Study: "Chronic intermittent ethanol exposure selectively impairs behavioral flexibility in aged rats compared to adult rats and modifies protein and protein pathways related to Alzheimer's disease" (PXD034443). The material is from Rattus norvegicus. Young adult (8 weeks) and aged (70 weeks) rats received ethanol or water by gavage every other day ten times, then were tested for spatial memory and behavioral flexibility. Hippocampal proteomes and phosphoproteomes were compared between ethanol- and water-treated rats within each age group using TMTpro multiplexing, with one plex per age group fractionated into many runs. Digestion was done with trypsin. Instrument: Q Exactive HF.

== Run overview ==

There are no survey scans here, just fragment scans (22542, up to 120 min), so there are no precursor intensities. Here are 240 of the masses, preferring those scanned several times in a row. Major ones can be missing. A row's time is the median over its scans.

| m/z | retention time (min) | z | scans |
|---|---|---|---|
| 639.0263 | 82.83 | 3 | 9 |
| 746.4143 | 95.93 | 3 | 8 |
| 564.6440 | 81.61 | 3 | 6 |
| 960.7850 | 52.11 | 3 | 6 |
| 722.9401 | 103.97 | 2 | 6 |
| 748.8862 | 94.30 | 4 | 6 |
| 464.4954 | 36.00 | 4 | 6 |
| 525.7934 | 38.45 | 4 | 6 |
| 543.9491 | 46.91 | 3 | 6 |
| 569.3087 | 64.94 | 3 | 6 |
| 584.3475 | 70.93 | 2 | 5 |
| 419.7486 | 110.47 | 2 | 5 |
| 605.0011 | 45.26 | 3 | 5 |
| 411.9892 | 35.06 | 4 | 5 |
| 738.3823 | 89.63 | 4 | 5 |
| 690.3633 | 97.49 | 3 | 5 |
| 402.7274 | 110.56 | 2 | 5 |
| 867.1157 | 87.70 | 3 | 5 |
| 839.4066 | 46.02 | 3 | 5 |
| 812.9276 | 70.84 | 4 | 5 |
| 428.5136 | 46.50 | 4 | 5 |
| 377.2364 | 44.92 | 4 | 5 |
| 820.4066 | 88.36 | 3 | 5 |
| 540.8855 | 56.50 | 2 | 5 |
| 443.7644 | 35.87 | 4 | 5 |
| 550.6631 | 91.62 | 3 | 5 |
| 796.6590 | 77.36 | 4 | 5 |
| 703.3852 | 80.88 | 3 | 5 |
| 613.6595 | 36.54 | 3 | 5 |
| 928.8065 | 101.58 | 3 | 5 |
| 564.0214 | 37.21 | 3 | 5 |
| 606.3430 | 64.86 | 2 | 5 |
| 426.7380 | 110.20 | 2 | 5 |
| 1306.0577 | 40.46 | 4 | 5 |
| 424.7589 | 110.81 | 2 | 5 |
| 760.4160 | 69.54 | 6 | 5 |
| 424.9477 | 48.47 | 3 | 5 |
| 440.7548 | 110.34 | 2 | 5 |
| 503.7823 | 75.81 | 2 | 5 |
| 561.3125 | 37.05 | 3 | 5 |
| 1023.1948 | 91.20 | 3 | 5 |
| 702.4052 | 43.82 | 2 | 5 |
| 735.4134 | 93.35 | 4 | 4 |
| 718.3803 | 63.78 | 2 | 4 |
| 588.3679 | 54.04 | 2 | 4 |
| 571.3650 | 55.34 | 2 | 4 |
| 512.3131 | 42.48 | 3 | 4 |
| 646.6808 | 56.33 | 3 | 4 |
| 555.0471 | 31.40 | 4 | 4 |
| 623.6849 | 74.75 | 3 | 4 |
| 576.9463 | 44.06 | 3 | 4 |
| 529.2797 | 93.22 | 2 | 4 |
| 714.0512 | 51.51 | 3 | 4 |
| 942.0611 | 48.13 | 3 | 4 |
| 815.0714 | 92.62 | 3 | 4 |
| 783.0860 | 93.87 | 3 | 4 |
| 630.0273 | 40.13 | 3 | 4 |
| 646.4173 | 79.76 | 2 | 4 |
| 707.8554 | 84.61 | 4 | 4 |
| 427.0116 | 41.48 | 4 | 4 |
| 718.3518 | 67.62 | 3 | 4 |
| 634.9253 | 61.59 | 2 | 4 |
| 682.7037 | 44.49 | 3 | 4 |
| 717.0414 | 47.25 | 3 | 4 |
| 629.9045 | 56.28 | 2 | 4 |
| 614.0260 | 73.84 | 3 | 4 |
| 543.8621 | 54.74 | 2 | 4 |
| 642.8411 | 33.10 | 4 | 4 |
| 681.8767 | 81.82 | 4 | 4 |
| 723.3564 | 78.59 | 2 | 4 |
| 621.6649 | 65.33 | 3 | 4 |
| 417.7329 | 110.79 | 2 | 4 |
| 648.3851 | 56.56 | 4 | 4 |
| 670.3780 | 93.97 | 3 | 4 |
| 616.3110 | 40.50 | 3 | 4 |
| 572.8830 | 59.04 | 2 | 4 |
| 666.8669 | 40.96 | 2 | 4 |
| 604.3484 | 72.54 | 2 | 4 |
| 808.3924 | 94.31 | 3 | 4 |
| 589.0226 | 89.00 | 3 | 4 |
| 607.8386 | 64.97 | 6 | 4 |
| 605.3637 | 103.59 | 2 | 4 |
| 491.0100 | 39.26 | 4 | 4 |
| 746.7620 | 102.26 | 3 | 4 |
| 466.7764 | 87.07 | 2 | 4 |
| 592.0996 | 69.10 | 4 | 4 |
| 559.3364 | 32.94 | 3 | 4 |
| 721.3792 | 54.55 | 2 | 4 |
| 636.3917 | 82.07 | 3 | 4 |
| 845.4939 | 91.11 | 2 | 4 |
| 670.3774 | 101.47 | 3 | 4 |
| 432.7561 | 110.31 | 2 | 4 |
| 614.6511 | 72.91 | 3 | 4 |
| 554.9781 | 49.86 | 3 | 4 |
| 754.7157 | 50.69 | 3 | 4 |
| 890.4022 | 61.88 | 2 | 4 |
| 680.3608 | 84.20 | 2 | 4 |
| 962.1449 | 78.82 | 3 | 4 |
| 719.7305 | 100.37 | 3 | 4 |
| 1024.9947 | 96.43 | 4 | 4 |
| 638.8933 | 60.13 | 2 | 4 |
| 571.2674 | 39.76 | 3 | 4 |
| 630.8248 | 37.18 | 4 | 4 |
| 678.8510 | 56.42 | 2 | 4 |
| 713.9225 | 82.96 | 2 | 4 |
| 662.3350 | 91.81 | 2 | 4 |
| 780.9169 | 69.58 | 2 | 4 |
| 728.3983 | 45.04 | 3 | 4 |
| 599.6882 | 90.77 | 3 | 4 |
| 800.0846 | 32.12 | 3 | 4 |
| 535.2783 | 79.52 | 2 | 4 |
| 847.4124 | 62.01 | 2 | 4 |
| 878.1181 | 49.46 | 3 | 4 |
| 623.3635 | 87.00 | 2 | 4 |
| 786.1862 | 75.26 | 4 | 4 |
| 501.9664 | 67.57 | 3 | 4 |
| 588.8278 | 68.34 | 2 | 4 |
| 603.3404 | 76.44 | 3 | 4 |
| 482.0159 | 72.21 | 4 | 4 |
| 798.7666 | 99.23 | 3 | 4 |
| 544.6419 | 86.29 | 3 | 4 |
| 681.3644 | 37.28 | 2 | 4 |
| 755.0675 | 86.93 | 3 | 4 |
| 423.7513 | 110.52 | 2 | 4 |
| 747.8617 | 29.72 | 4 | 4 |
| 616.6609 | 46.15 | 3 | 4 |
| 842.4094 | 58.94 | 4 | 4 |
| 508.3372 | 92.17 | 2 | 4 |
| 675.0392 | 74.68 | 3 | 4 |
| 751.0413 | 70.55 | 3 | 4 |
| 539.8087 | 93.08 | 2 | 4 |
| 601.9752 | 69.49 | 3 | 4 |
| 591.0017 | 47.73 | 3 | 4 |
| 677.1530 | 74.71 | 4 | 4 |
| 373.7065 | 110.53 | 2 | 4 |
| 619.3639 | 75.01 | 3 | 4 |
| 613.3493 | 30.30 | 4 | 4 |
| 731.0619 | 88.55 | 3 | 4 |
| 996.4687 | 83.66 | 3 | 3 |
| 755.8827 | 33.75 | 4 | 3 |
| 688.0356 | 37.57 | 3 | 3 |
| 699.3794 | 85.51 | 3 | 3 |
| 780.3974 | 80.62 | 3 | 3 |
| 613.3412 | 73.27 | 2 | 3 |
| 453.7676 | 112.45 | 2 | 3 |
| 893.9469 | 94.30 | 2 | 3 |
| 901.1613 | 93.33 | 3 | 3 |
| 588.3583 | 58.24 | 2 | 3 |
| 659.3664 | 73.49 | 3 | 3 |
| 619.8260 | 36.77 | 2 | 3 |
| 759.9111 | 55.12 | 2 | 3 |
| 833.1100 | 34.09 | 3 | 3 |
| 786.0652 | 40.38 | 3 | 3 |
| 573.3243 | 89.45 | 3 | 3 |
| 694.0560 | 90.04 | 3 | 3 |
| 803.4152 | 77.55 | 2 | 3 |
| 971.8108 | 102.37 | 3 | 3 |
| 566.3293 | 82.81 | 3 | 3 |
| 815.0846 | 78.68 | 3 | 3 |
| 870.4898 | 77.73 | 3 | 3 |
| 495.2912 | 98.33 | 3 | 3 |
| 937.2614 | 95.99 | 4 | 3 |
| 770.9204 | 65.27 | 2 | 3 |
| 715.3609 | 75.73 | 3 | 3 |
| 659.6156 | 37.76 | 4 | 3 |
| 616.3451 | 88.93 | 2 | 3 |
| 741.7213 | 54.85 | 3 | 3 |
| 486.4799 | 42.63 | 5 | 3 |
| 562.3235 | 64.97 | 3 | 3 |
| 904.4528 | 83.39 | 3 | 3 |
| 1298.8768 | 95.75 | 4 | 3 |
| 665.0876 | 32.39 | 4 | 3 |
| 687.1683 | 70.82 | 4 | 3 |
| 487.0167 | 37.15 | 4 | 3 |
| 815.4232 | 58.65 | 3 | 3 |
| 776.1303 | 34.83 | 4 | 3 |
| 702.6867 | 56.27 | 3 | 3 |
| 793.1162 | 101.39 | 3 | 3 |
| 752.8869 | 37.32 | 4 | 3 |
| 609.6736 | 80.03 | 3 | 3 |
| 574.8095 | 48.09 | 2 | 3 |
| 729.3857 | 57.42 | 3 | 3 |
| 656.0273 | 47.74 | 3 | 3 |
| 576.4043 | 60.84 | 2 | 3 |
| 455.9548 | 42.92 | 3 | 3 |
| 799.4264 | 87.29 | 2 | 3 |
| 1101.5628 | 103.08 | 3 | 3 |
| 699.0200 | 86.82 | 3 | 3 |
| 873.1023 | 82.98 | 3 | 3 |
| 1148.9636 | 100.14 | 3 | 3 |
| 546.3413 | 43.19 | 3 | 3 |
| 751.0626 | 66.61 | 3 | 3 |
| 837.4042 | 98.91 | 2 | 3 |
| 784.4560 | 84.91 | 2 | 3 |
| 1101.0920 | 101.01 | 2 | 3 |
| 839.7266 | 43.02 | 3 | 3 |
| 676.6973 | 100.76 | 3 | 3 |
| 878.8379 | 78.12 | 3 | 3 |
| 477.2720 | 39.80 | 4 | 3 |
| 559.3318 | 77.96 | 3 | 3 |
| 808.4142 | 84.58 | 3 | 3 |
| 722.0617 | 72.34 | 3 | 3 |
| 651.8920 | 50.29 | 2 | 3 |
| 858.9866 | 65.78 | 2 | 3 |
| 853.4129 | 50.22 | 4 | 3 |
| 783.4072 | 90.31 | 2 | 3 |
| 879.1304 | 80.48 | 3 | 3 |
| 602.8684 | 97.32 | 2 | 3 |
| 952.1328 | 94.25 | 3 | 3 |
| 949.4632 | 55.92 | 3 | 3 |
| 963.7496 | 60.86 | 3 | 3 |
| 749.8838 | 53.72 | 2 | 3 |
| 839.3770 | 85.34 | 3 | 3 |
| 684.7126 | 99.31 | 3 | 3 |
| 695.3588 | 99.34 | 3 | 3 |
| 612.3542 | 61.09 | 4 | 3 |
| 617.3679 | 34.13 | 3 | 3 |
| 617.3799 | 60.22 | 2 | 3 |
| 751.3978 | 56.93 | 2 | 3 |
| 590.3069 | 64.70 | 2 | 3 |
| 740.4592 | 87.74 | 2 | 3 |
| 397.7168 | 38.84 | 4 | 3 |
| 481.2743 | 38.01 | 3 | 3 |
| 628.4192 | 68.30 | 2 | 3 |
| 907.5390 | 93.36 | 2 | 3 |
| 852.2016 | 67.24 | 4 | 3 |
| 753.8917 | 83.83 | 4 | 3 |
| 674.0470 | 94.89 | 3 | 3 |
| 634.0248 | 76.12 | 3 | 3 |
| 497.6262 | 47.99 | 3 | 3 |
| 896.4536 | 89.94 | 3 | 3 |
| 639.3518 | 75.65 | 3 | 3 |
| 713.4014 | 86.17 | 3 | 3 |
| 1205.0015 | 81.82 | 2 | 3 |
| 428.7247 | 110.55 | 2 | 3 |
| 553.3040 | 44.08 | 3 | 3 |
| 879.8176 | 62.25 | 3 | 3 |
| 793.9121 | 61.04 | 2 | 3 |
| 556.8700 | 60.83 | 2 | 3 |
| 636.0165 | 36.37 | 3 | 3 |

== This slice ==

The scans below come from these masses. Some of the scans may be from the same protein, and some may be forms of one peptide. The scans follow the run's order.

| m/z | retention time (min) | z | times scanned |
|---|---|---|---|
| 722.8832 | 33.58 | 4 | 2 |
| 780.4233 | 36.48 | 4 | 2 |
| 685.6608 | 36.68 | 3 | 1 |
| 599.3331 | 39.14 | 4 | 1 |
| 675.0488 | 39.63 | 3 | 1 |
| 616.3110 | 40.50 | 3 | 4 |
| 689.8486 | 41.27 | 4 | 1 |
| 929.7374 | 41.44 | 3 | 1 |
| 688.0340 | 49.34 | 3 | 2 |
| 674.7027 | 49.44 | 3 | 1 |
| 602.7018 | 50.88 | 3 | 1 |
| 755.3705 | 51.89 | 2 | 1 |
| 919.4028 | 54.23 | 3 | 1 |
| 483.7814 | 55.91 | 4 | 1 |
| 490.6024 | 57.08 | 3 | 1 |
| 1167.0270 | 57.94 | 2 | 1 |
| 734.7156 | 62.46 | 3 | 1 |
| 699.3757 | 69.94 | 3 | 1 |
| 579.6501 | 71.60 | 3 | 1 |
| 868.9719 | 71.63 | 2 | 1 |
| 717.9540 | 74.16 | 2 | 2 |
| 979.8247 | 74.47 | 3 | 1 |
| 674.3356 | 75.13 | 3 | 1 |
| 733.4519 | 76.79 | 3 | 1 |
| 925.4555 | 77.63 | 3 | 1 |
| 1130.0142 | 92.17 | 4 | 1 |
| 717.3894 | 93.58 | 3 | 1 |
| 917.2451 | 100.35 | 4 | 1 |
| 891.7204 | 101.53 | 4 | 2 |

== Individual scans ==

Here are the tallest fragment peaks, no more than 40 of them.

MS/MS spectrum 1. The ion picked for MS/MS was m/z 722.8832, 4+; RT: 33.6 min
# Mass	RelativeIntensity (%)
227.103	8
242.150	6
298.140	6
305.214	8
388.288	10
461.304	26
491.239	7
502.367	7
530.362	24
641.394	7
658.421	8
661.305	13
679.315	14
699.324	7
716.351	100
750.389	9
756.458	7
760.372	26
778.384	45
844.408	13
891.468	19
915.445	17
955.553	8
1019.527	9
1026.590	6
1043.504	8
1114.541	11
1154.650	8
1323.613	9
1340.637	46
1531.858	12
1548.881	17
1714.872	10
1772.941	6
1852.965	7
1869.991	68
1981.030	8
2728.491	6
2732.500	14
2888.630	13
Matches:
#1 QAHSGPTVLQPK(tmtpro)PEAQAQPQMQGR - firm
From: Protein bassoon (Bsn, O88778)
Ion assignments: PE internal (227.103); LQ internal (242.150); PEA internal (298.140); intact tag (305.214); y4 (491.239); PK(tmtpro)-CO internal (502.367); PK(tmtpro) internal (530.362); QPK(tmtpro) internal (658.421); b7-H2O (661.305); b7 (679.315); y6-NH3 (699.324); y6 (716.351); a8 (750.389); PK(tmtpro)PE internal (756.458); b8-H2O (760.372); b8 (778.384); y7 (844.408); b9 (891.468); y8 (915.445); PK(tmtpro)PEAQ internal (955.553); b10 (1019.527); y9 (1043.504); y10 (1114.541); y12-NH3 (1323.613); y12 (1340.637); b12-NH3 (1531.858); b12 (1548.881); y13 (1772.941); y14-NH3 (1852.965); y14 (1869.991); y15-NH3 (1981.030)

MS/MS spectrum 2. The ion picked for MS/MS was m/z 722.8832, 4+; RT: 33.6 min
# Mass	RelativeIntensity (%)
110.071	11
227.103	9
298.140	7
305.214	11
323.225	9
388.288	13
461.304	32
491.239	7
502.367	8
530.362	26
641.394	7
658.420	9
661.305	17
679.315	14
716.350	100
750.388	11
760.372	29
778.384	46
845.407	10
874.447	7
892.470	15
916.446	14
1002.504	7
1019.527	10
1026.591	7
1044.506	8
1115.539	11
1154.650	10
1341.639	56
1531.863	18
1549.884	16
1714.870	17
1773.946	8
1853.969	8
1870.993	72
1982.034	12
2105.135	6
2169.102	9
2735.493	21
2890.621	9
The same precursor as scan 1 and at about the same time. The peaks in common include that scan's b7, b8, b10, y4 and y6.
Matches:
#1 QAHSGPTVLQPK(tmtpro)PEAQAQPQMQGR - tentative
From: Protein bassoon (Bsn, O88778), if the peptide is right
Ion assignments: imm H (110.071); PEA internal (298.140); intact tag (305.214); y4 (491.239); QPK(tmtpro) internal (658.420); b7-H2O (661.305); b7 (679.315); y6 (716.350); a8 (750.388); b8-H2O (760.372); b8 (778.384); b9-NH3 (874.447); b10-NH3 (1002.504); b10 (1019.527); b12-NH3 (1531.863)

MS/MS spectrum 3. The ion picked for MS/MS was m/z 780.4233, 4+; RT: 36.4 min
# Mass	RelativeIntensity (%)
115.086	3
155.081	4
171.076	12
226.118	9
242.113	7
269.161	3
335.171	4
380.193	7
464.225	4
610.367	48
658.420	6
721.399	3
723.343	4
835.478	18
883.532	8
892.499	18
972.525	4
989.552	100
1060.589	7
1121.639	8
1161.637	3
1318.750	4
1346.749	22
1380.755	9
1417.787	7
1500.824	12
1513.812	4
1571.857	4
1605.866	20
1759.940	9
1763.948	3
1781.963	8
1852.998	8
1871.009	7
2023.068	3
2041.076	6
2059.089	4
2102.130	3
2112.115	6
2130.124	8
Matches:
#1 STAPAASHPAGK(tmtpro)PQPGPTTAPGPQPAGLPR - good
From: Protein bassoon (Bsn, O88778)
Ion assignments: PG internal (155.081); b2-H2O (171.076); PQ internal (226.118); b3-H2O (242.113); PQPG internal (380.193); PAASH internal (464.225); y6 (610.367); K(tmtpro)PQ internal (658.420); y7-NH3 (721.399); b8 (723.343); y8 (835.478); PAGK(tmtpro)PQ internal (883.532); y9 (892.499); y10-NH3 (972.525); y10 (989.552); y11 (1060.589); y12 (1161.637); b12 (1380.755); y16 (1513.812); b14 (1605.866); b16 (1759.940); b19-H2O (2041.076); b19 (2059.089); a20 (2102.130); b20-H2O (2112.115); b20 (2130.124)

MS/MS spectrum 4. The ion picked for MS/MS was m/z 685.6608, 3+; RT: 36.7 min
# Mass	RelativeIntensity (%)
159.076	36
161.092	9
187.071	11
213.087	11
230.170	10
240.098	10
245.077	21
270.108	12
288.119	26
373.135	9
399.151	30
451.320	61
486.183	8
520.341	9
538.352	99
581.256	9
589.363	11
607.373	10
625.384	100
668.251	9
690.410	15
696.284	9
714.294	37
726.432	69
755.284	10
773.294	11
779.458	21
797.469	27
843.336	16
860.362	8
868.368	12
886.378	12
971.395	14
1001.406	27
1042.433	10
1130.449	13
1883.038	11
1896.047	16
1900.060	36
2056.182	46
Matches:
#1 TGEPDGESLDEQATSSK(tmtpro) - firm
From: CDC42 effector protein (Rho GTPase binding) 4 (Predicted), isoform CRA_a (Cdc42ep4, A0A8I5Y758)
Ion assignments: b2 (159.076); GE internal (187.071); PD internal (213.087); DE internal (245.077); b3-H2O (270.108); b3 (288.119); DEQ internal (373.135); GEPD internal (399.151); y1 (451.320); PDGES internal (486.183); y2-H2O (520.341); y2 (538.352); y3-H2O (607.373); y3 (625.384); b7-H2O (668.251); y4 (726.432); b8-H2O (755.284); b8 (773.294); y5-H2O (779.458); y5 (797.469); b9-H2O (868.368); b9 (886.378); b10 (1001.406); b11 (1130.449)

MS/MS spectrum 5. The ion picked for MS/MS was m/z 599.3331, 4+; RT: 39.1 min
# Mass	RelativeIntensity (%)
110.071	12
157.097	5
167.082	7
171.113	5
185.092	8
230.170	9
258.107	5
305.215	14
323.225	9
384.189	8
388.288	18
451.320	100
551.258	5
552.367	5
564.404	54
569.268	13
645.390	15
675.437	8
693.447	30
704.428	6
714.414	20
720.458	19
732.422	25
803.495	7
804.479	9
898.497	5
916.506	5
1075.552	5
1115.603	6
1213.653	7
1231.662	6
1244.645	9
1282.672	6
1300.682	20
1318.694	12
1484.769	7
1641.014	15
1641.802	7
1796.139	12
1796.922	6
Matches:
#1 LGTGGGGSPDK(tmtpro)SPSAQELK(tmtpro) - good
From: E3 ubiquitin-protein ligase CHIP (Stub1, A6HD62)
Ion assignments: SP-CO internal (157.097); SP-H2O internal (167.082); b2 (171.113); SP internal (185.092); QE internal (258.107); intact tag (305.215); PSAQ internal (384.189); y1 (451.320); y2 (564.404); b8-H2O (569.268); PDK(tmtpro) internal (645.390); y3-H2O (675.437); y3 (693.447); K(tmtpro)SPS internal (704.428); SPDK(tmtpro) internal (732.422); y4-H2O (803.495); y4-NH3 (804.479); PDK(tmtpro)SPS internal (916.506); b11-H2O (1213.653); b11 (1231.662); b12-H2O (1300.682); b12 (1318.694); b14-H2O (1484.769)

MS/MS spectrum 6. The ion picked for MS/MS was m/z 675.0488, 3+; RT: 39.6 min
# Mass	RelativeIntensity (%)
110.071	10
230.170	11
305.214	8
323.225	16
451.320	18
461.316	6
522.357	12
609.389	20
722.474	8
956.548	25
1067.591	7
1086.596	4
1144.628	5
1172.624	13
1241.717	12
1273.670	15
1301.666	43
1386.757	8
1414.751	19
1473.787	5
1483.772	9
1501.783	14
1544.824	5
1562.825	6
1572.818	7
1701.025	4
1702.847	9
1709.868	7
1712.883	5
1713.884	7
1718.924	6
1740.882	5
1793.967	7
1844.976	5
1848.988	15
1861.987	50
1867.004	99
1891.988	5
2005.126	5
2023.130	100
Matches:
#1 (tmtpro)-RPPVSDSEELSAK(tmtpro) - firm
From: MLLT3, super elongation complex subunit (Mllt3, A0A8I5ZRB6)
Ion assignments: intact tag (305.214); y1 (451.320); b1 (461.316); y2 (522.357); y3 (609.389); y4 (722.474); b6 (956.548); y7 (1067.591); a8 (1144.628); b8 (1172.624); a9 (1273.670); b9 (1301.666); a10 (1386.757); b10 (1414.751); a11 (1473.787); b11-H2O (1483.772); b11 (1501.783); y12-H2O (1544.824); y12 (1562.825); b12 (1572.818); precursor (2023.130)

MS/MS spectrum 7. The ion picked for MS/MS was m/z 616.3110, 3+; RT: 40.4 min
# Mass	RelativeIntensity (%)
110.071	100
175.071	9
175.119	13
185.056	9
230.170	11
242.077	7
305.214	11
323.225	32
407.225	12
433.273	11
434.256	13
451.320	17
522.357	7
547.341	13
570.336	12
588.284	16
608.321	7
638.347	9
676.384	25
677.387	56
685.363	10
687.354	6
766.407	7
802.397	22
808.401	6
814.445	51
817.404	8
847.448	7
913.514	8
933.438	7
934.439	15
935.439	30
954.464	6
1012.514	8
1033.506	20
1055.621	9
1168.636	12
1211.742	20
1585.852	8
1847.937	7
Matches:
#1 (tmtpro)-FADQQHMDVGPAAR - good
From: Disks large-associated protein 3 (Dlgap3, P97838)
Ion assignments: imm H (110.071); y1 (175.119); intact tag (305.214); y6 (570.336); b3 (638.347); y7 (685.363); b4 (766.407)

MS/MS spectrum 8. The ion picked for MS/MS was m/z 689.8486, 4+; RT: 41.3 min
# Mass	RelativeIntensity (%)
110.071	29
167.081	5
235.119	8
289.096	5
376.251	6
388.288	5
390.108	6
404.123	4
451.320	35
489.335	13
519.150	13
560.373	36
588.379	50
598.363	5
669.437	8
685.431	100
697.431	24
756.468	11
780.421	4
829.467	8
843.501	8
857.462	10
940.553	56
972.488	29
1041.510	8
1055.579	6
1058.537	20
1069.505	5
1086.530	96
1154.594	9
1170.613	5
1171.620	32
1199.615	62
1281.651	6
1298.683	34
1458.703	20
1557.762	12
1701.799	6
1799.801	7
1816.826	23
Matches:
#1 (tmtpro)-ALAHC(cam)DNIVC(cam)QDDPSAPHK(tmtpro) - firm
From: Chondroitin sulfate proteoglycan 5 (Cspg5, Q9ERQ6)
Ion assignments: imm H (110.071); PH internal (235.119); C(cam)Q internal (289.096); b1 (376.251); C(cam)DN internal (390.108); C(cam)QD internal (404.123); y1 (451.320); b2 (489.335); C(cam)QDD internal (519.150); b3 (560.373); y2 (588.379); a4 (669.437); y3 (685.431); b4 (697.431); y4 (756.468); a5 (829.467); y5 (843.501); b5 (857.462); y6 (940.553); b6 (972.488); y7 (1055.579); a7 (1058.537); b7-NH3 (1069.505); b7 (1086.530); y8 (1170.613); a8 (1171.620); b8 (1199.615); b9-NH3 (1281.651); b9 (1298.683); b10 (1458.703); y11 (1557.762); b12 (1701.799); b13-NH3 (1799.801); b13 (1816.826)

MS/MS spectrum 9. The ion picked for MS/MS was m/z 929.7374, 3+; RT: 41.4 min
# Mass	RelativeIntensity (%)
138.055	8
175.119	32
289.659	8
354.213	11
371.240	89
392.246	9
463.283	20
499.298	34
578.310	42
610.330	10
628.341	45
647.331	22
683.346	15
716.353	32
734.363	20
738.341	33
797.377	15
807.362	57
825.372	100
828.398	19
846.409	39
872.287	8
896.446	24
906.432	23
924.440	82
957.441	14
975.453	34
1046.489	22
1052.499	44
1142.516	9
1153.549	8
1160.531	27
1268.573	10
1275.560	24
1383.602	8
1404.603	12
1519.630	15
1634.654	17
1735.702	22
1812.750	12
Matches:
#1 (tmtpro)-SADC(cam)SVQTDDEDNAEW(diox)EQPVR - good
From: Protein bassoon (Bsn, O88778)
Ion assignments: y1 (175.119); y3-NH3 (354.213); y3 (371.240); b1 (392.246); b2 (463.283); y4 (499.298); b3 (578.310); y5-H2O (610.330); y5 (628.341); b4 (738.341); a5 (797.377); b5-H2O (807.362); b5 (825.372); y6-H2O (828.398); y6 (846.409); a6 (896.446); b6-H2O (906.432); b6 (924.440); y7-H2O (957.441); y7 (975.453); y8 (1046.489); b7 (1052.499); y9-H2O (1142.516); b8 (1153.549); y9 (1160.531); b9 (1268.573); y10 (1275.560); b10 (1383.602); y11 (1404.603); y12 (1519.630); y13 (1634.654); y14 (1735.702); b14 (1812.750)

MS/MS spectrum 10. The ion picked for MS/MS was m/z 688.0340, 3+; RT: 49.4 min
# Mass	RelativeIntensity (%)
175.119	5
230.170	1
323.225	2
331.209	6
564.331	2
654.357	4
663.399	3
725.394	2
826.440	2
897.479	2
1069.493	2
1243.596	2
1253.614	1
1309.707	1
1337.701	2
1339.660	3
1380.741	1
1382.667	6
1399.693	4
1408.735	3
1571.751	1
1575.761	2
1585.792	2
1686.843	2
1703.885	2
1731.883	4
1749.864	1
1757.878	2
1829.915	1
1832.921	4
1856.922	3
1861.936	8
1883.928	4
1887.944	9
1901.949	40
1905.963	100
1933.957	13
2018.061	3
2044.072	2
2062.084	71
Matches: unidentified

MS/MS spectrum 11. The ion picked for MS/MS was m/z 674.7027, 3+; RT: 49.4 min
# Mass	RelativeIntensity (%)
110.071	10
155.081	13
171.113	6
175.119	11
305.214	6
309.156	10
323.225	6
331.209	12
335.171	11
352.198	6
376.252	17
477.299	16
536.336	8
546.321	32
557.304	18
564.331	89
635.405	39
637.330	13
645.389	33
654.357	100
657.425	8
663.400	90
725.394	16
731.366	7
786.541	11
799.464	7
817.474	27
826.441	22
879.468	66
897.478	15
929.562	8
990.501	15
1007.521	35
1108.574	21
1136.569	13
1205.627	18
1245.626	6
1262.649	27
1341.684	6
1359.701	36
Matches:
#1 (tmtpro)-ATSVPGPT(-h2o)QATAPPEVGR - speculative
#2 (tmtpro)-ATSVPGPTQAT(-h2o)APPEVGR - speculative
From: Protein bassoon (Bsn, O88778), if the peptide is right
Ion assignments, taking the likeliest candidate: PG internal (155.081); y1 (175.119); intact tag (305.214); PT(-h2o)Q internal (309.156); y3 (331.209); PGPT(-h2o) internal (335.171); b1 (376.252); b2 (477.299); a3 (536.336); b3-H2O (546.321); y5 (557.304); b3 (564.331); a4 (635.405); y6-NH3 (637.330); b4-H2O (645.389); y6 (654.357); b4 (663.400); y7 (725.394); b6-H2O (799.464); b6 (817.474); y8 (826.441); y9-H2O (879.468); y9 (897.478); y10-H2O (1007.521); y11 (1108.574); y12 (1205.627); y13-NH3 (1245.626); y13 (1262.649); y14-H2O (1341.684); y14 (1359.701)

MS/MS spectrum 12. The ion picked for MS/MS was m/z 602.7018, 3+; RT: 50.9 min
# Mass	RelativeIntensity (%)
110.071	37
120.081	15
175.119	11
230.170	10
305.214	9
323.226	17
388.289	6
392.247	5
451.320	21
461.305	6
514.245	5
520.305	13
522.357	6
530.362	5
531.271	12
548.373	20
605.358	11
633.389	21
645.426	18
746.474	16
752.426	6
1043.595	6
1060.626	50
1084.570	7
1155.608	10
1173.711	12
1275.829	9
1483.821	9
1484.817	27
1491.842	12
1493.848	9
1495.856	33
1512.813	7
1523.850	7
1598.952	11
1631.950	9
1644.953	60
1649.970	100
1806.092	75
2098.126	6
Matches:
#1 (tmtpro)-SGALLPK(tmtpro)PQMR - firm
From: Cytochrome c oxidase subunit 6C-2 (Cox6c2, P11951)
Ion assignments: y1 (175.119); intact tag (305.214); b1 (392.247); y4-NH3 (514.245); b3 (520.305); y4 (531.271); b4 (633.389); b5 (746.474); y6-NH3 (1043.595); y6 (1060.626); y7 (1173.711); b7 (1275.829); precursor (1806.092)

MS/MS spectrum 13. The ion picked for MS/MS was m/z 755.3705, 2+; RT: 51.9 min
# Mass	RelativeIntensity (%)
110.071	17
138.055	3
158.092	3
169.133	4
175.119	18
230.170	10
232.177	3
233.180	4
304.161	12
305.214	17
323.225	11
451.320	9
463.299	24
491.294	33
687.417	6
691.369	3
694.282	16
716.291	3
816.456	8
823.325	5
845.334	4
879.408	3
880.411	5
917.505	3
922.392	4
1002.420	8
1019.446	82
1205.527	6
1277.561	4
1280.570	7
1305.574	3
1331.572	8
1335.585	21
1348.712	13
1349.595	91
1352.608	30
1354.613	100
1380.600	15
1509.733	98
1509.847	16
Matches:
#1 (tmtpro)-WPVETC(cam)EER - firm
From: Neuronal pentraxin-2 (Nptx2, P97738)
Ion assignments: y1-NH3 (158.092); y1 (175.119); y2 (304.161); intact tag (305.214); a1 (463.299); b1 (491.294); b3 (687.417); y5 (694.282); PVETC(cam)E internal (716.291); b4 (816.456); y6 (823.325); b5 (917.505); y7 (922.392); y8-NH3 (1002.420); y8 (1019.446); precursor (1509.733)

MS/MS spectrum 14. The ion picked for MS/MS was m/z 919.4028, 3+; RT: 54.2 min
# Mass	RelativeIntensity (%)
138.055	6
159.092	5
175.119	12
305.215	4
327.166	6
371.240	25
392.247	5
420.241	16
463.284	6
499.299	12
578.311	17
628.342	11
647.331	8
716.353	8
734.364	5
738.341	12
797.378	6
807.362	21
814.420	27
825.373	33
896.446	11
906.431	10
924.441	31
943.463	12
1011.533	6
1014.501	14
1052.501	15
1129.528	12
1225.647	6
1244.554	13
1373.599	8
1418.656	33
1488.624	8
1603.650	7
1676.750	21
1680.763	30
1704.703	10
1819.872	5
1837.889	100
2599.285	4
Relative to scan 9, the neutral mass is about 31.00 Da lighter. Shared peaks include scan 9's b4, b5, b6, b7, y1, y3, y4 and y5. Moved by the same mass: that scan's y9 to 1129.528, y10 to 1244.554, y11 to 1373.599, y12 to 1488.624, y13 to 1603.650.
Matches:
#1 (tmtpro)-SADC(cam)SVQTDDEDN(deam)AEWEQPVR - firm
From: Protein bassoon (Bsn, O88778)
Ion assignments: imm W (159.092); y1 (175.119); intact tag (305.215); y3 (371.240); b1 (392.247); b2 (463.284); y4 (499.299); b3 (578.311); y5 (628.342); b4 (738.341); a5 (797.378); b5-H2O (807.362); y6 (814.420); b5 (825.373); a6 (896.446); b6-H2O (906.431); b6 (924.441); y7 (943.463); y8 (1014.501); b7 (1052.501); y9 (1129.528); y10 (1244.554); y11 (1373.599); y12 (1488.624); y13 (1603.650); y14 (1704.703)

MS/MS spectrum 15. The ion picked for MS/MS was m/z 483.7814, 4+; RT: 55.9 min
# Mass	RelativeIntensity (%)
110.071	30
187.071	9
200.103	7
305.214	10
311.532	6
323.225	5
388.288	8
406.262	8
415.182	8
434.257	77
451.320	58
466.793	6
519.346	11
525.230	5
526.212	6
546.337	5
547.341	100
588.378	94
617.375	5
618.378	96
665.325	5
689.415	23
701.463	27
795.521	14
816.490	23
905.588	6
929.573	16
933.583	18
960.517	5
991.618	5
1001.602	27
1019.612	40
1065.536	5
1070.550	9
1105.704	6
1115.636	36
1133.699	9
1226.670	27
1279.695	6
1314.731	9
Matches:
#1 (tmtpro)-ELAAQGELDLHK(tmtpro) - firm
From: Phosphodiesterase (Pde1a, A0A8I5Y792)
Ion assignments: imm H (110.071); GE internal (187.071); AQ internal (200.103); intact tag (305.214); a1 (406.262); GELD internal (415.182); b1 (434.257); y1 (451.320); a2 (519.346); b2 (547.341); y2 (588.378); b3 (618.378); b4 (689.415); y3 (701.463); y4 (816.490); y5 (929.573); y7 (1115.636); y8-NH3 (1226.670); y9 (1314.731)

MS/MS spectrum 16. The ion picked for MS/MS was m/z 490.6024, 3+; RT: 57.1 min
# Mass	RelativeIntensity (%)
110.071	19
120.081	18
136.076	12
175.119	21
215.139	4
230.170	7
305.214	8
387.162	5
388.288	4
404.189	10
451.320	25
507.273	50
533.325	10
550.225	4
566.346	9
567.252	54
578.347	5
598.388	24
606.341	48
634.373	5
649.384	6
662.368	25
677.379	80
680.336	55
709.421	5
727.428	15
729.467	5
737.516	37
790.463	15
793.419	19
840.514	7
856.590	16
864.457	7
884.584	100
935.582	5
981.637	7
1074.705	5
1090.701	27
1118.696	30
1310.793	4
Matches:
#1 (tmtpro)-SDVAILYNDR - firm
From: Phosphodiesterase (Pde1a, A0A8I5Y792)
Ion assignments: imm Y (136.076); y1 (175.119); intact tag (305.214); y3-NH3 (387.162); y3 (404.189); b2 (507.273); y4-NH3 (550.225); y4 (567.252); a3 (578.347); b3 (606.341); a4 (649.384); b4 (677.379); y5 (680.336); b5 (790.463); y6 (793.419); y7 (864.457)

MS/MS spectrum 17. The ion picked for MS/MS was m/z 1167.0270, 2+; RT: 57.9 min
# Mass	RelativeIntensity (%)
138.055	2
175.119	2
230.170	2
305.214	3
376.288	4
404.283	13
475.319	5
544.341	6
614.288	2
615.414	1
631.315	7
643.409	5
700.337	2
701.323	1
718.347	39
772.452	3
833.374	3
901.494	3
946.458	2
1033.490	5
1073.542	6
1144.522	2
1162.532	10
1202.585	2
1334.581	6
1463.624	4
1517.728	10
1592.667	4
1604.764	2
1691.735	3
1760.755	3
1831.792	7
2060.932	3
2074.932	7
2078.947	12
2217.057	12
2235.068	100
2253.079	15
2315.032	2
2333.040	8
Matches:
#1 (tmtpro)-VAS(ph)VEEGDESLDSPGSQSR - firm
From: Phosphoinositide phospholipase C (Plch2, A0A8I6GLE1)
Ion assignments: y1 (175.119); intact tag (305.214); a1 (376.288); b1 (404.283); b2 (475.319); b3-H3PO4 (544.341); y6-NH3 (614.288); y6 (631.315); b4-H3PO4 (643.409); y7-H2O (700.337); y7-NH3 (701.323); y7 (718.347); b5-H3PO4 (772.452); y8 (833.374); b6-H3PO4 (901.494); y9 (946.458); y10 (1033.490); b8-H3PO4 (1073.542); y11-H2O (1144.522); y11 (1162.532); b9-H3PO4 (1202.585); y13 (1334.581); y14 (1463.624); b12-H3PO4 (1517.728); y15 (1592.667); b13-H3PO4 (1604.764); y16 (1691.735); y17-H3PO4 (1760.755); y18-H3PO4 (1831.792); precursor (2333.040)

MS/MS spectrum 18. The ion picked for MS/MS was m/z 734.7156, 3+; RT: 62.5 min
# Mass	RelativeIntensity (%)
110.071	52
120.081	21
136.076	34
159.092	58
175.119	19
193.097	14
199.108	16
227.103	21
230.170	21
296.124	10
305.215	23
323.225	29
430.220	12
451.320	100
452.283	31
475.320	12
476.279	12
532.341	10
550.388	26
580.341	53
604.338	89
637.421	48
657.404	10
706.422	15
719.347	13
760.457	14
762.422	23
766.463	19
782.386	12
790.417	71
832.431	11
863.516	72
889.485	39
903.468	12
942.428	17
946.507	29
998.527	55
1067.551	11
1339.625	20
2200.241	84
Matches:
#1 (tmtpro)-GNQWVGYDDPESVK(tmtpro) - firm
From: Chitinase-3-like protein 1 (Chi3l1, Q9WTV1)
Ion assignments: imm Y (136.076); imm W (159.092); PE-CO internal (199.108); PE internal (227.103); intact tag (305.215); y1 (451.320); b2 (476.279); y2 (550.388); b3 (604.338); y3 (637.421); a4 (762.422); y4 (766.463); b4 (790.417); y5 (863.516); b5 (889.485); b6 (946.507); b9 (1339.625)

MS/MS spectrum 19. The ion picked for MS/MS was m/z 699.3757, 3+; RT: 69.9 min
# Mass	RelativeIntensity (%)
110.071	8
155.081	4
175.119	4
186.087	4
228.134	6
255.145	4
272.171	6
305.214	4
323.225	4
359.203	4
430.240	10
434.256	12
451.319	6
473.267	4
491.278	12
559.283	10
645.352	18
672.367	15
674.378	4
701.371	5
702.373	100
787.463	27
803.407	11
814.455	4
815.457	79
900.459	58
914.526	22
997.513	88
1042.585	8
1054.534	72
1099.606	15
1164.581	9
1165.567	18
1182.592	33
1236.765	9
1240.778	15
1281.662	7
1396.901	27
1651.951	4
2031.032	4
Matches:
#1 (tmtpro)-EGPGGIVQGPPMLEASPR - firm
From: CDC42 effector protein (Rho GTPase binding) 4 (Predicted), isoform CRA_a (Cdc42ep4, A0A8I5Y758)
Ion assignments: GP internal (155.081); y1 (175.119); QG internal (186.087); VQ internal (228.134); y2-NH3 (255.145); y2 (272.171); intact tag (305.214); y3 (359.203); y4 (430.240); b1 (434.256); b2-H2O (473.267); b2 (491.278); y5 (559.283); b4 (645.352); y6 (672.367); a5 (674.378); b5 (702.373); a6 (787.463); y7 (803.407); b6 (815.457); y8 (900.459); b7 (914.526); y9 (997.513); b8 (1042.585); y10 (1054.534); b9 (1099.606); y11-H2O (1164.581); y11-NH3 (1165.567); y11 (1182.592); y12 (1281.662)

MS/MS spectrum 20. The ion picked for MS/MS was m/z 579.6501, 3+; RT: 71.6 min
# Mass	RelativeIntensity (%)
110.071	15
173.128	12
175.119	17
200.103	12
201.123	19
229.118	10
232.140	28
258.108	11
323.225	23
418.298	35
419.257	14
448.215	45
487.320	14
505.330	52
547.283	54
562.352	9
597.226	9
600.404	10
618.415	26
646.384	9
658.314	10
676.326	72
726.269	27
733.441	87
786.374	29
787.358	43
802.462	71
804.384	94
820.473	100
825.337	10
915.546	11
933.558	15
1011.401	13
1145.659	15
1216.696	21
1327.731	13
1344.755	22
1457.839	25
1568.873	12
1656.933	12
Matches:
#1 (tmtpro)-ISIDSIQEVSEGR - firm
From: Phosphoinositide phospholipase C (Plch2, A0A8I6GLE1)
Ion assignments: SI-CO internal (173.128); y1 (175.119); SI internal (201.123); ID internal (229.118); y2 (232.140); QE internal (258.108); b1 (418.298); y4 (448.215); b2-H2O (487.320); b2 (505.330); y5 (547.283); b3-H2O (600.404); b3 (618.415); y6-H2O (658.314); y6 (676.326); b4 (733.441); y7-H2O (786.374); y7-NH3 (787.358); b5-H2O (802.462); y7 (804.384); b5 (820.473); b6-H2O (915.546); b6 (933.558)

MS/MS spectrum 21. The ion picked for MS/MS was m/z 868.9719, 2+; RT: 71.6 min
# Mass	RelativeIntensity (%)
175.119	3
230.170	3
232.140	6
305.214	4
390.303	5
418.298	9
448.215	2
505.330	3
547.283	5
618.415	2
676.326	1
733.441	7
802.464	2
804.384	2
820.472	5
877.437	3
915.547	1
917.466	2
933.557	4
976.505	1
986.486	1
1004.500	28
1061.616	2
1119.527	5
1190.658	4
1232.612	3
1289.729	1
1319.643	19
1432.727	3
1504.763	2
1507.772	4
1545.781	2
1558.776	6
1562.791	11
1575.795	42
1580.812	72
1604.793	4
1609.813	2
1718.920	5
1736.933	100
The same neutral mass as scan 20, in a different charge state and at about the same time. The peaks in common include scan 20's b5, b6, y1, y2, y4, y5, y6 and y7.
Matches:
#1 (tmtpro)-ISIDSIQEVSEGR - firm
From: Phosphoinositide phospholipase C (Plch2, A0A8I6GLE1)
Ion assignments: y1 (175.119); y2 (232.140); intact tag (305.214); a1 (390.303); b1 (418.298); y4 (448.215); b2 (505.330); y5 (547.283); b3 (618.415); y6 (676.326); b4 (733.441); b5-H2O (802.464); y7 (804.384); b5 (820.472); b6-H2O (915.547); y8 (917.466); b6 (933.557); y9-H2O (986.486); y9 (1004.500); b7 (1061.616); y10 (1119.527); b8 (1190.658); y11 (1232.612); b9 (1289.729); y12 (1319.643); precursor (1736.933)

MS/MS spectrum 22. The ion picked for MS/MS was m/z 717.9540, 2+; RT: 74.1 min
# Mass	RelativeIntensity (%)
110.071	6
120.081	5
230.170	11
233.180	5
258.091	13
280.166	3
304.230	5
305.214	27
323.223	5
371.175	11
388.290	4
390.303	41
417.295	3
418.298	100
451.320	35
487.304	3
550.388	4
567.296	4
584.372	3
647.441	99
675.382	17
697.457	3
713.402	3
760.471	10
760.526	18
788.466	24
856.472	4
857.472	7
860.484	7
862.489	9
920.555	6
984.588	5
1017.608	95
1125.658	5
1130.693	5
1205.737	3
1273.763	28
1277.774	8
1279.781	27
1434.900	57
Matches:
#1 (tmtpro)-LPC(cam)LPVK(tmtpro) - firm
From: Phosphatase and actin regulator 1 (Phactr1, P62024)
Ion assignments: PC(cam) internal (258.091); intact tag (305.214); PC(cam)L internal (371.175); a1 (390.303); b1 (418.298); y1 (451.320); y2 (550.388); PC(cam)LPV internal (567.296); y3 (647.441); b3 (675.382); a4 (760.471); y4 (760.526); b4 (788.466); y5 (920.555); b6 (984.588); y6 (1017.608); precursor (1434.900)

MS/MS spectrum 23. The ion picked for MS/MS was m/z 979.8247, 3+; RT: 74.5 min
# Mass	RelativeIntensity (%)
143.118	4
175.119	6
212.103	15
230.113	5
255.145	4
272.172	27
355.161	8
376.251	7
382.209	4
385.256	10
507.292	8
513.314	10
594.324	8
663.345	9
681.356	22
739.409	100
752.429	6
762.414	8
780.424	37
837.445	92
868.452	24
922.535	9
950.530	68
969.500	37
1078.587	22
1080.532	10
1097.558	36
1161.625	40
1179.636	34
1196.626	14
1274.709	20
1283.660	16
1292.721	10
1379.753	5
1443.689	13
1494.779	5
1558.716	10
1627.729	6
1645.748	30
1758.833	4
Matches:
#1 (tmtpro)-AMSSVGIQTISDC(cam)SVQTEPEQLPR - firm
From: Protein bassoon (Bsn, O88778)
Ion assignments: y1 (175.119); QT-H2O internal (212.103); QT internal (230.113); y2-NH3 (255.145); y2 (272.172); PEQ internal (355.161); b1 (376.251); y3 (385.256); b2 (507.292); y4 (513.314); b3 (594.324); b4-H2O (663.345); b4 (681.356); y6 (739.409); a5 (752.429); b5-H2O (762.414); b5 (780.424); b6 (837.445); y7 (868.452); a7 (922.535); b7 (950.530); y8 (969.500); b8 (1078.587); y9-NH3 (1080.532); y9 (1097.558); b9-H2O (1161.625); b9 (1179.636); y10 (1196.626); b10-H2O (1274.709); y11 (1283.660); b10 (1292.721); b11 (1379.753); y12 (1443.689); b12 (1494.779); y13 (1558.716); y14-H2O (1627.729); y14 (1645.748); y15 (1758.833)

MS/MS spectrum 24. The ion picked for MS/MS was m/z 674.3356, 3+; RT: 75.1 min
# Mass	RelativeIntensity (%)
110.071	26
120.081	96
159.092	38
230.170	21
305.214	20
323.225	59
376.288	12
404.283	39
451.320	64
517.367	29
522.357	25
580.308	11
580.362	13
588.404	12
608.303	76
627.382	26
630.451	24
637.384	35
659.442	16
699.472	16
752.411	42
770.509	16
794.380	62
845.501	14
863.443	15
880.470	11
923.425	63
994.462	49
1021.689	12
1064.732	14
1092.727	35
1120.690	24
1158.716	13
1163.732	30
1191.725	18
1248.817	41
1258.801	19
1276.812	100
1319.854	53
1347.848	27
Matches:
#1 (tmtpro)-DGMWEAFQDGEK(tmtpro) - firm
From: Neuronal pentraxin-2 (Nptx2, P97738)
Ion assignments: imm F (120.081); imm W (159.092); intact tag (305.214); y1 (451.320); a3 (580.308); y2 (580.362); b3 (608.303); y3 (637.384); y4 (752.411); b4 (794.380); y5-NH3 (863.443); y5 (880.470); b5 (923.425); b6 (994.462)

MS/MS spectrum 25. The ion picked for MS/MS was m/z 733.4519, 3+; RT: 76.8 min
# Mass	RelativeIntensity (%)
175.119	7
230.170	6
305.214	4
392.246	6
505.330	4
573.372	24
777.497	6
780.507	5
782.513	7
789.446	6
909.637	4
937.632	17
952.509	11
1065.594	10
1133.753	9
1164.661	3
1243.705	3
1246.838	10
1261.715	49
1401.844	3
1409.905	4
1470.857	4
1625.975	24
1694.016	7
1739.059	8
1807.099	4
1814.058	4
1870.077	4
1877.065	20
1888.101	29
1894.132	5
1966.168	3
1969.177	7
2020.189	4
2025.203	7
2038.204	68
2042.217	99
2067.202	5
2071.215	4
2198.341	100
Matches:
#1 (tmtpro)-SLK(tmtpro)PVLYTDLVVSR - firm
From: Pleckstrin and Sec7 domain containing (Psd, A0A8I6GKK2)
Ion assignments: y1 (175.119); intact tag (305.214); b1 (392.246); b2 (505.330); y5 (573.372); y7 (789.446); a3 (909.637); b3 (937.632); y8 (952.509); y9 (1065.594); b5 (1133.753); y10 (1164.661); y11-H2O (1243.705); b6 (1246.838); y11 (1261.715); b7 (1409.905); b9 (1625.975); y12 (1694.016); b10 (1739.059); y13 (1807.099); precursor (2198.341)

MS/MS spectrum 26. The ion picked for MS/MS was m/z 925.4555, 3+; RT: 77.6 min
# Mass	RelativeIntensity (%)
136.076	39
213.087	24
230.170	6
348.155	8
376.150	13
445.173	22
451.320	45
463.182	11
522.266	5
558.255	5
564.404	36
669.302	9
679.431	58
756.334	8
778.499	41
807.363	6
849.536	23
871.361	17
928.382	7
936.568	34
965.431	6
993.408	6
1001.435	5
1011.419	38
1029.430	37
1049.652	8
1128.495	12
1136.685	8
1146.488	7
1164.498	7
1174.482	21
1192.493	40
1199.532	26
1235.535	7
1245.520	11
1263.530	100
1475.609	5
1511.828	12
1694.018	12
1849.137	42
Matches:
#1 (tmtpro)-GC(cam)M(ox)SDGTYAPDYSLSAVDLK(tmtpro) - firm
From: Phosphodiesterase (Pde1a, A0A8I5Y792)
Ion assignments: imm Y (136.076); PD internal (213.087); PDY internal (376.150); y1 (451.320); PDYS internal (463.182); b2 (522.266); y2 (564.404); b3 (669.302); y3 (679.431); b4 (756.334); y4 (778.499); b5-CH4SO (807.363); y5 (849.536); b5 (871.361); b6 (928.382); y6 (936.568); b7-CH4SO (965.431); a7 (1001.435); b7-H2O (1011.419); b7 (1029.430); y7 (1049.652); b8-CH4SO (1128.495); y8 (1136.685); a8 (1164.498); b8-H2O (1174.482); b8 (1192.493); b9-CH4SO (1199.532); a9 (1235.535); b9-H2O (1245.520); b9 (1263.530); b11 (1475.609); y11 (1511.828)

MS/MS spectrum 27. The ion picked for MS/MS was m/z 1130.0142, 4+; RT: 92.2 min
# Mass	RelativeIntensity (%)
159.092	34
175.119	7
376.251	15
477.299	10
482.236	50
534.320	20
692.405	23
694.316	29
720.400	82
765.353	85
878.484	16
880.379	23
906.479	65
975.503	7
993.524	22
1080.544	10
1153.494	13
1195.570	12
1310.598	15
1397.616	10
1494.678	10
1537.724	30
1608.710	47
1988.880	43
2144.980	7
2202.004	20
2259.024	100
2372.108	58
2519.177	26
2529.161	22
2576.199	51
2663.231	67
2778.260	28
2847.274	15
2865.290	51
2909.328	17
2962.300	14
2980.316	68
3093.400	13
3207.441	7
Matches:
#1 (tmtpro)-ATGWWSSDDNLDSDSGFLGGRPPGEPGGPFC(cam)LDAPDGSYR - firm
From: Disks large-associated protein 3 (Dlgap3, P97838)
Ion assignments: imm W (159.092); y1 (175.119); b1 (376.251); b2 (477.299); y4 (482.236); b3 (534.320); a4 (692.405); y6 (694.316); b4 (720.400); y7 (765.353); a5 (878.484); y8 (880.379); b5 (906.479); b6-H2O (975.503); b7 (1080.544); y10 (1153.494); b8 (1195.570); b9 (1310.598); y12 (1397.616); b26-H2O++ (1494.678); b11 (1537.724); y15 (1608.710); y19 (1988.880); y20 (2144.980); y21 (2202.004); b18 (2259.024); y23 (2372.108); y24 (2519.177); b21 (2529.161); y25 (2576.199); y26 (2663.231); y27 (2778.260); y28-H2O (2847.274); y28 (2865.290); b25 (2909.328); y29-H2O (2962.300); y29 (2980.316); y30 (3093.400); y31 (3207.441)

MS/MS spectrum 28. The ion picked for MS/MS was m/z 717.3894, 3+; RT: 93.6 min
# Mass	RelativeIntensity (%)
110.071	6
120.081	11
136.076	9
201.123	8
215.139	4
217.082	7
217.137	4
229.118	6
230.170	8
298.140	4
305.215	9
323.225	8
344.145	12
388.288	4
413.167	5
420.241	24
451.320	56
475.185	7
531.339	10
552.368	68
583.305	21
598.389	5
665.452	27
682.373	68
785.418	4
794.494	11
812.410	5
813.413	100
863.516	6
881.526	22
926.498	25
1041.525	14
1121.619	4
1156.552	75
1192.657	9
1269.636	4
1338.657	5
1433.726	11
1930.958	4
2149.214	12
Matches:
#1 (tmtpro)-N(deam)YVMIDDISELTK(tmtpro) - firm
From: Protein bassoon (Bsn, O88778)
Ion assignments: imm Y (136.076); IS internal (201.123); LT internal (215.139); SE internal (217.082); ID internal (229.118); intact tag (305.215); IDD internal (344.145); b1 (420.241); y1 (451.320); MIDD internal (475.185); y2 (552.368); b2 (583.305); y3 (665.452); b3 (682.373); a4 (785.418); y4 (794.494); b4 (813.413); y5-H2O (863.516); y5 (881.526); b5 (926.498); b6 (1041.525); b7 (1156.552); b8 (1269.636); b9-H2O (1338.657)

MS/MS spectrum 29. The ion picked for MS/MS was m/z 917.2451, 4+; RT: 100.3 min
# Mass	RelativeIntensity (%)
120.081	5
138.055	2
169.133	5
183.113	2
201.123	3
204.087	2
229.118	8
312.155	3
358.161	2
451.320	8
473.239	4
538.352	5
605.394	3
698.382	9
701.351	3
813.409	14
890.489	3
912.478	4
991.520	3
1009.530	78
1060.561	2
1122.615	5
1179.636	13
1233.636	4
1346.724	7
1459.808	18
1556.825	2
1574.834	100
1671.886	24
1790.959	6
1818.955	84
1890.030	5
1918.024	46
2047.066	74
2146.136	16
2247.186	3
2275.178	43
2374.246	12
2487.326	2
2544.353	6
Matches:
#1 (tmtpro)-DSVLGDRGEIIDPFVEVEVIGLPVDC(cam)SK(tmtpro) - firm
From: Phosphoinositide phospholipase C (Plch2, A0A8I6GLE1)
Ion assignments: imm F (120.081); ID-CO internal (201.123); ID internal (229.118); PVD internal (312.155); EVE internal (358.161); y1 (451.320); IDPF internal (473.239); y2 (538.352); y3 (698.382); PFVEVE internal (701.351); y4 (813.409); y5 (912.478); y6-H2O (991.520); y6 (1009.530); y7 (1122.615); y8 (1179.636); b9 (1233.636); b10 (1346.724); b11 (1459.808); b12-H2O (1556.825); b12 (1574.834); b13 (1671.886); a14 (1790.959); b14 (1818.955); a15 (1890.030); b15 (1918.024); b16 (2047.066); b17 (2146.136); a18 (2247.186); b18 (2275.178); b19 (2374.246); b20 (2487.326); b21 (2544.353)

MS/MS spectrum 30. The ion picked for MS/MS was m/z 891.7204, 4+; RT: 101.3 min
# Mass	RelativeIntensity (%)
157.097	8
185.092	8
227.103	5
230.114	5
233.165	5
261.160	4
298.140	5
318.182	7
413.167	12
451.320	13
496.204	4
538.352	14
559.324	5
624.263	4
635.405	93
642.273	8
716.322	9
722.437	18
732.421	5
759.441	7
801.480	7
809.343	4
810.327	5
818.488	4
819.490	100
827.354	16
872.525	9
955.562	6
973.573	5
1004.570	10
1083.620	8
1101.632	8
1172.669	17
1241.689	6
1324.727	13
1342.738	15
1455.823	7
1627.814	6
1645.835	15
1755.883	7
Matches:
#1 LFGLGASLLTQASTLMSVQPEADTQGQPSPSK(tmtpro) - good
From: Protein bassoon (Bsn, O88778)
Ion assignments: PS-CO internal (157.097); PS internal (185.092); PE internal (227.103); TQ internal (230.114); a2 (233.165); b2 (261.160); PEA internal (298.140); b3 (318.182); PEAD internal (413.167); y1 (451.320); y2 (538.352); b6 (559.324); y3 (635.405); PEADTQ internal (642.273); y4 (722.437); b8 (759.441); y5-H2O (801.480); y5 (819.490); b9 (872.525); b10-H2O (955.562); b10 (973.573); y7 (1004.570); b11-H2O (1083.620); b11 (1101.632); b12 (1172.669); b13-H2O (1241.689); b14-H2O (1342.738); b15-H2O (1455.823); y13-H2O (1627.814); y13 (1645.835); y14-H2O (1755.883)

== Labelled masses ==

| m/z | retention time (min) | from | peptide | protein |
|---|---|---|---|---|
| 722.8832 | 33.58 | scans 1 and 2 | QAHSGPTVLQPK(tmtpro)PEAQAQPQMQGR | Bsn |
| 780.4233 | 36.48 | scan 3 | STAPAASHPAGK(tmtpro)PQPGPTTAPGPQPAGLPR | Bsn |
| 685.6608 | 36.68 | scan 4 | TGEPDGESLDEQATSSK(tmtpro) | Cdc42ep4 |
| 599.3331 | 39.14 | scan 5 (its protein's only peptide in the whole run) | LGTGGGGSPDK(tmtpro)SPSAQELK(tmtpro) | Stub1 (rests on one peptide) |
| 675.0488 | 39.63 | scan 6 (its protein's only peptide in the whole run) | (tmtpro)-RPPVSDSEELSAK(tmtpro) | Mllt3 (rests on one peptide) |
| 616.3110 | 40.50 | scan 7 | (tmtpro)-FADQQHMDVGPAAR | Dlgap3 |
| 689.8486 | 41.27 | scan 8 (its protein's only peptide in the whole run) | (tmtpro)-ALAHC(cam)DNIVC(cam)QDDPSAPHK(tmtpro) | Cspg5 (rests on one peptide) |
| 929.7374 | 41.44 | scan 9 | (tmtpro)-SADC(cam)SVQTDDEDNAEW(diox)EQPVR | Bsn |
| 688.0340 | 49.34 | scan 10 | unlabelled | - |
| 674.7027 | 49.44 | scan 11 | (tmtpro)-ATSVPGPT(-h2o)QATAPPEVGR (only a guess) | Bsn, if the peptide is right |
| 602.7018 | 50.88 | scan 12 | (tmtpro)-SGALLPK(tmtpro)PQMR | Cox6c2 |
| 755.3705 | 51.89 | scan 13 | (tmtpro)-WPVETC(cam)EER | Nptx2 |
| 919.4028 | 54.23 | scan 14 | (tmtpro)-SADC(cam)SVQTDDEDN(deam)AEWEQPVR | Bsn |
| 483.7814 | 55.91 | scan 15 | (tmtpro)-ELAAQGELDLHK(tmtpro) | Pde1a |
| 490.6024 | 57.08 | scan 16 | (tmtpro)-SDVAILYNDR | Pde1a |
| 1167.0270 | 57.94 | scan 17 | (tmtpro)-VAS(ph)VEEGDESLDSPGSQSR | Plch2 |
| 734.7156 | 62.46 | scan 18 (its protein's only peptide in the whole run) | (tmtpro)-GNQWVGYDDPESVK(tmtpro) | Chi3l1 (rests on one peptide) |
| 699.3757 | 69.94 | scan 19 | (tmtpro)-EGPGGIVQGPPMLEASPR | Cdc42ep4 |
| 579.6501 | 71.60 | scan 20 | (tmtpro)-ISIDSIQEVSEGR | Plch2 |
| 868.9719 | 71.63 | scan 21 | (tmtpro)-ISIDSIQEVSEGR | Plch2 |
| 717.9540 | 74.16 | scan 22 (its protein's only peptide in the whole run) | (tmtpro)-LPC(cam)LPVK(tmtpro) | Phactr1 (rests on one peptide) |
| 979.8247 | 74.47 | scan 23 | (tmtpro)-AMSSVGIQTISDC(cam)SVQTEPEQLPR | Bsn |
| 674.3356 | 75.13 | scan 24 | (tmtpro)-DGMWEAFQDGEK(tmtpro) | Nptx2 |
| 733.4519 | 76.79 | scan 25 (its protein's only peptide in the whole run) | (tmtpro)-SLK(tmtpro)PVLYTDLVVSR | Psd (rests on one peptide) |
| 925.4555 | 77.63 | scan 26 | (tmtpro)-GC(cam)M(ox)SDGTYAPDYSLSAVDLK(tmtpro) | Pde1a |
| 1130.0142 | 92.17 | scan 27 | (tmtpro)-ATGWWSSDDNLDSDSGFLGGRPPGEPGGPFC(cam)LDAPDGSYR | Dlgap3 |
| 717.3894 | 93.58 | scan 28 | (tmtpro)-N(deam)YVMIDDISELTK(tmtpro) | Bsn |
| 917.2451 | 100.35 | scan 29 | (tmtpro)-DSVLGDRGEIIDPFVEVEVIGLPVDC(cam)SK(tmtpro) | Plch2 |
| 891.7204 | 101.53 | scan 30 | LFGLGASLLTQASTLMSVQPEADTQGQPSPSK(tmtpro) | Bsn |

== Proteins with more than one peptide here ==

- Scans 1, 3, 9, 14, 23, 28 and 30: 6 peptides of Protein bassoon (Bsn, O88778). These scans cover residues 347-378, 2601-2621, 2654-2677, 3224-3236, 3722-3745 and 3823-3852 of its 3938 residues. Scans 2 and 11 may belong here too.
- Scans 4 and 19: 2 peptides of CDC42 effector protein (Rho GTPase binding) 4 (Predicted), isoform CRA_a (Cdc42ep4, A0A8I5Y758). These scans cover residues 57-73 and 238-255 of its 350 residues.
- Scans 7 and 27: 2 peptides of Disks large-associated protein 3 (Dlgap3, P97838). These scans cover residues 17-30 and 256-295 of its 977 residues.
- Scans 13 and 24: 2 peptides of Neuronal pentraxin-2 (Nptx2, P97738). These scans cover residues 321-332 and 420-428 of its 432 residues.
- Scans 15, 16 and 26: 3 peptides of Phosphodiesterase (Pde1a, A0A8I5Y792). These scans cover residues 299-308, 502-521 and 540-551 of its 565 residues.
- Scans 17, 20, 21 and 29: 3 peptides of Phosphoinositide phospholipase C (Plch2, A0A8I6GLE1). These scans cover residues 234-246, 743-761 and 925-952 of its 1570 residues.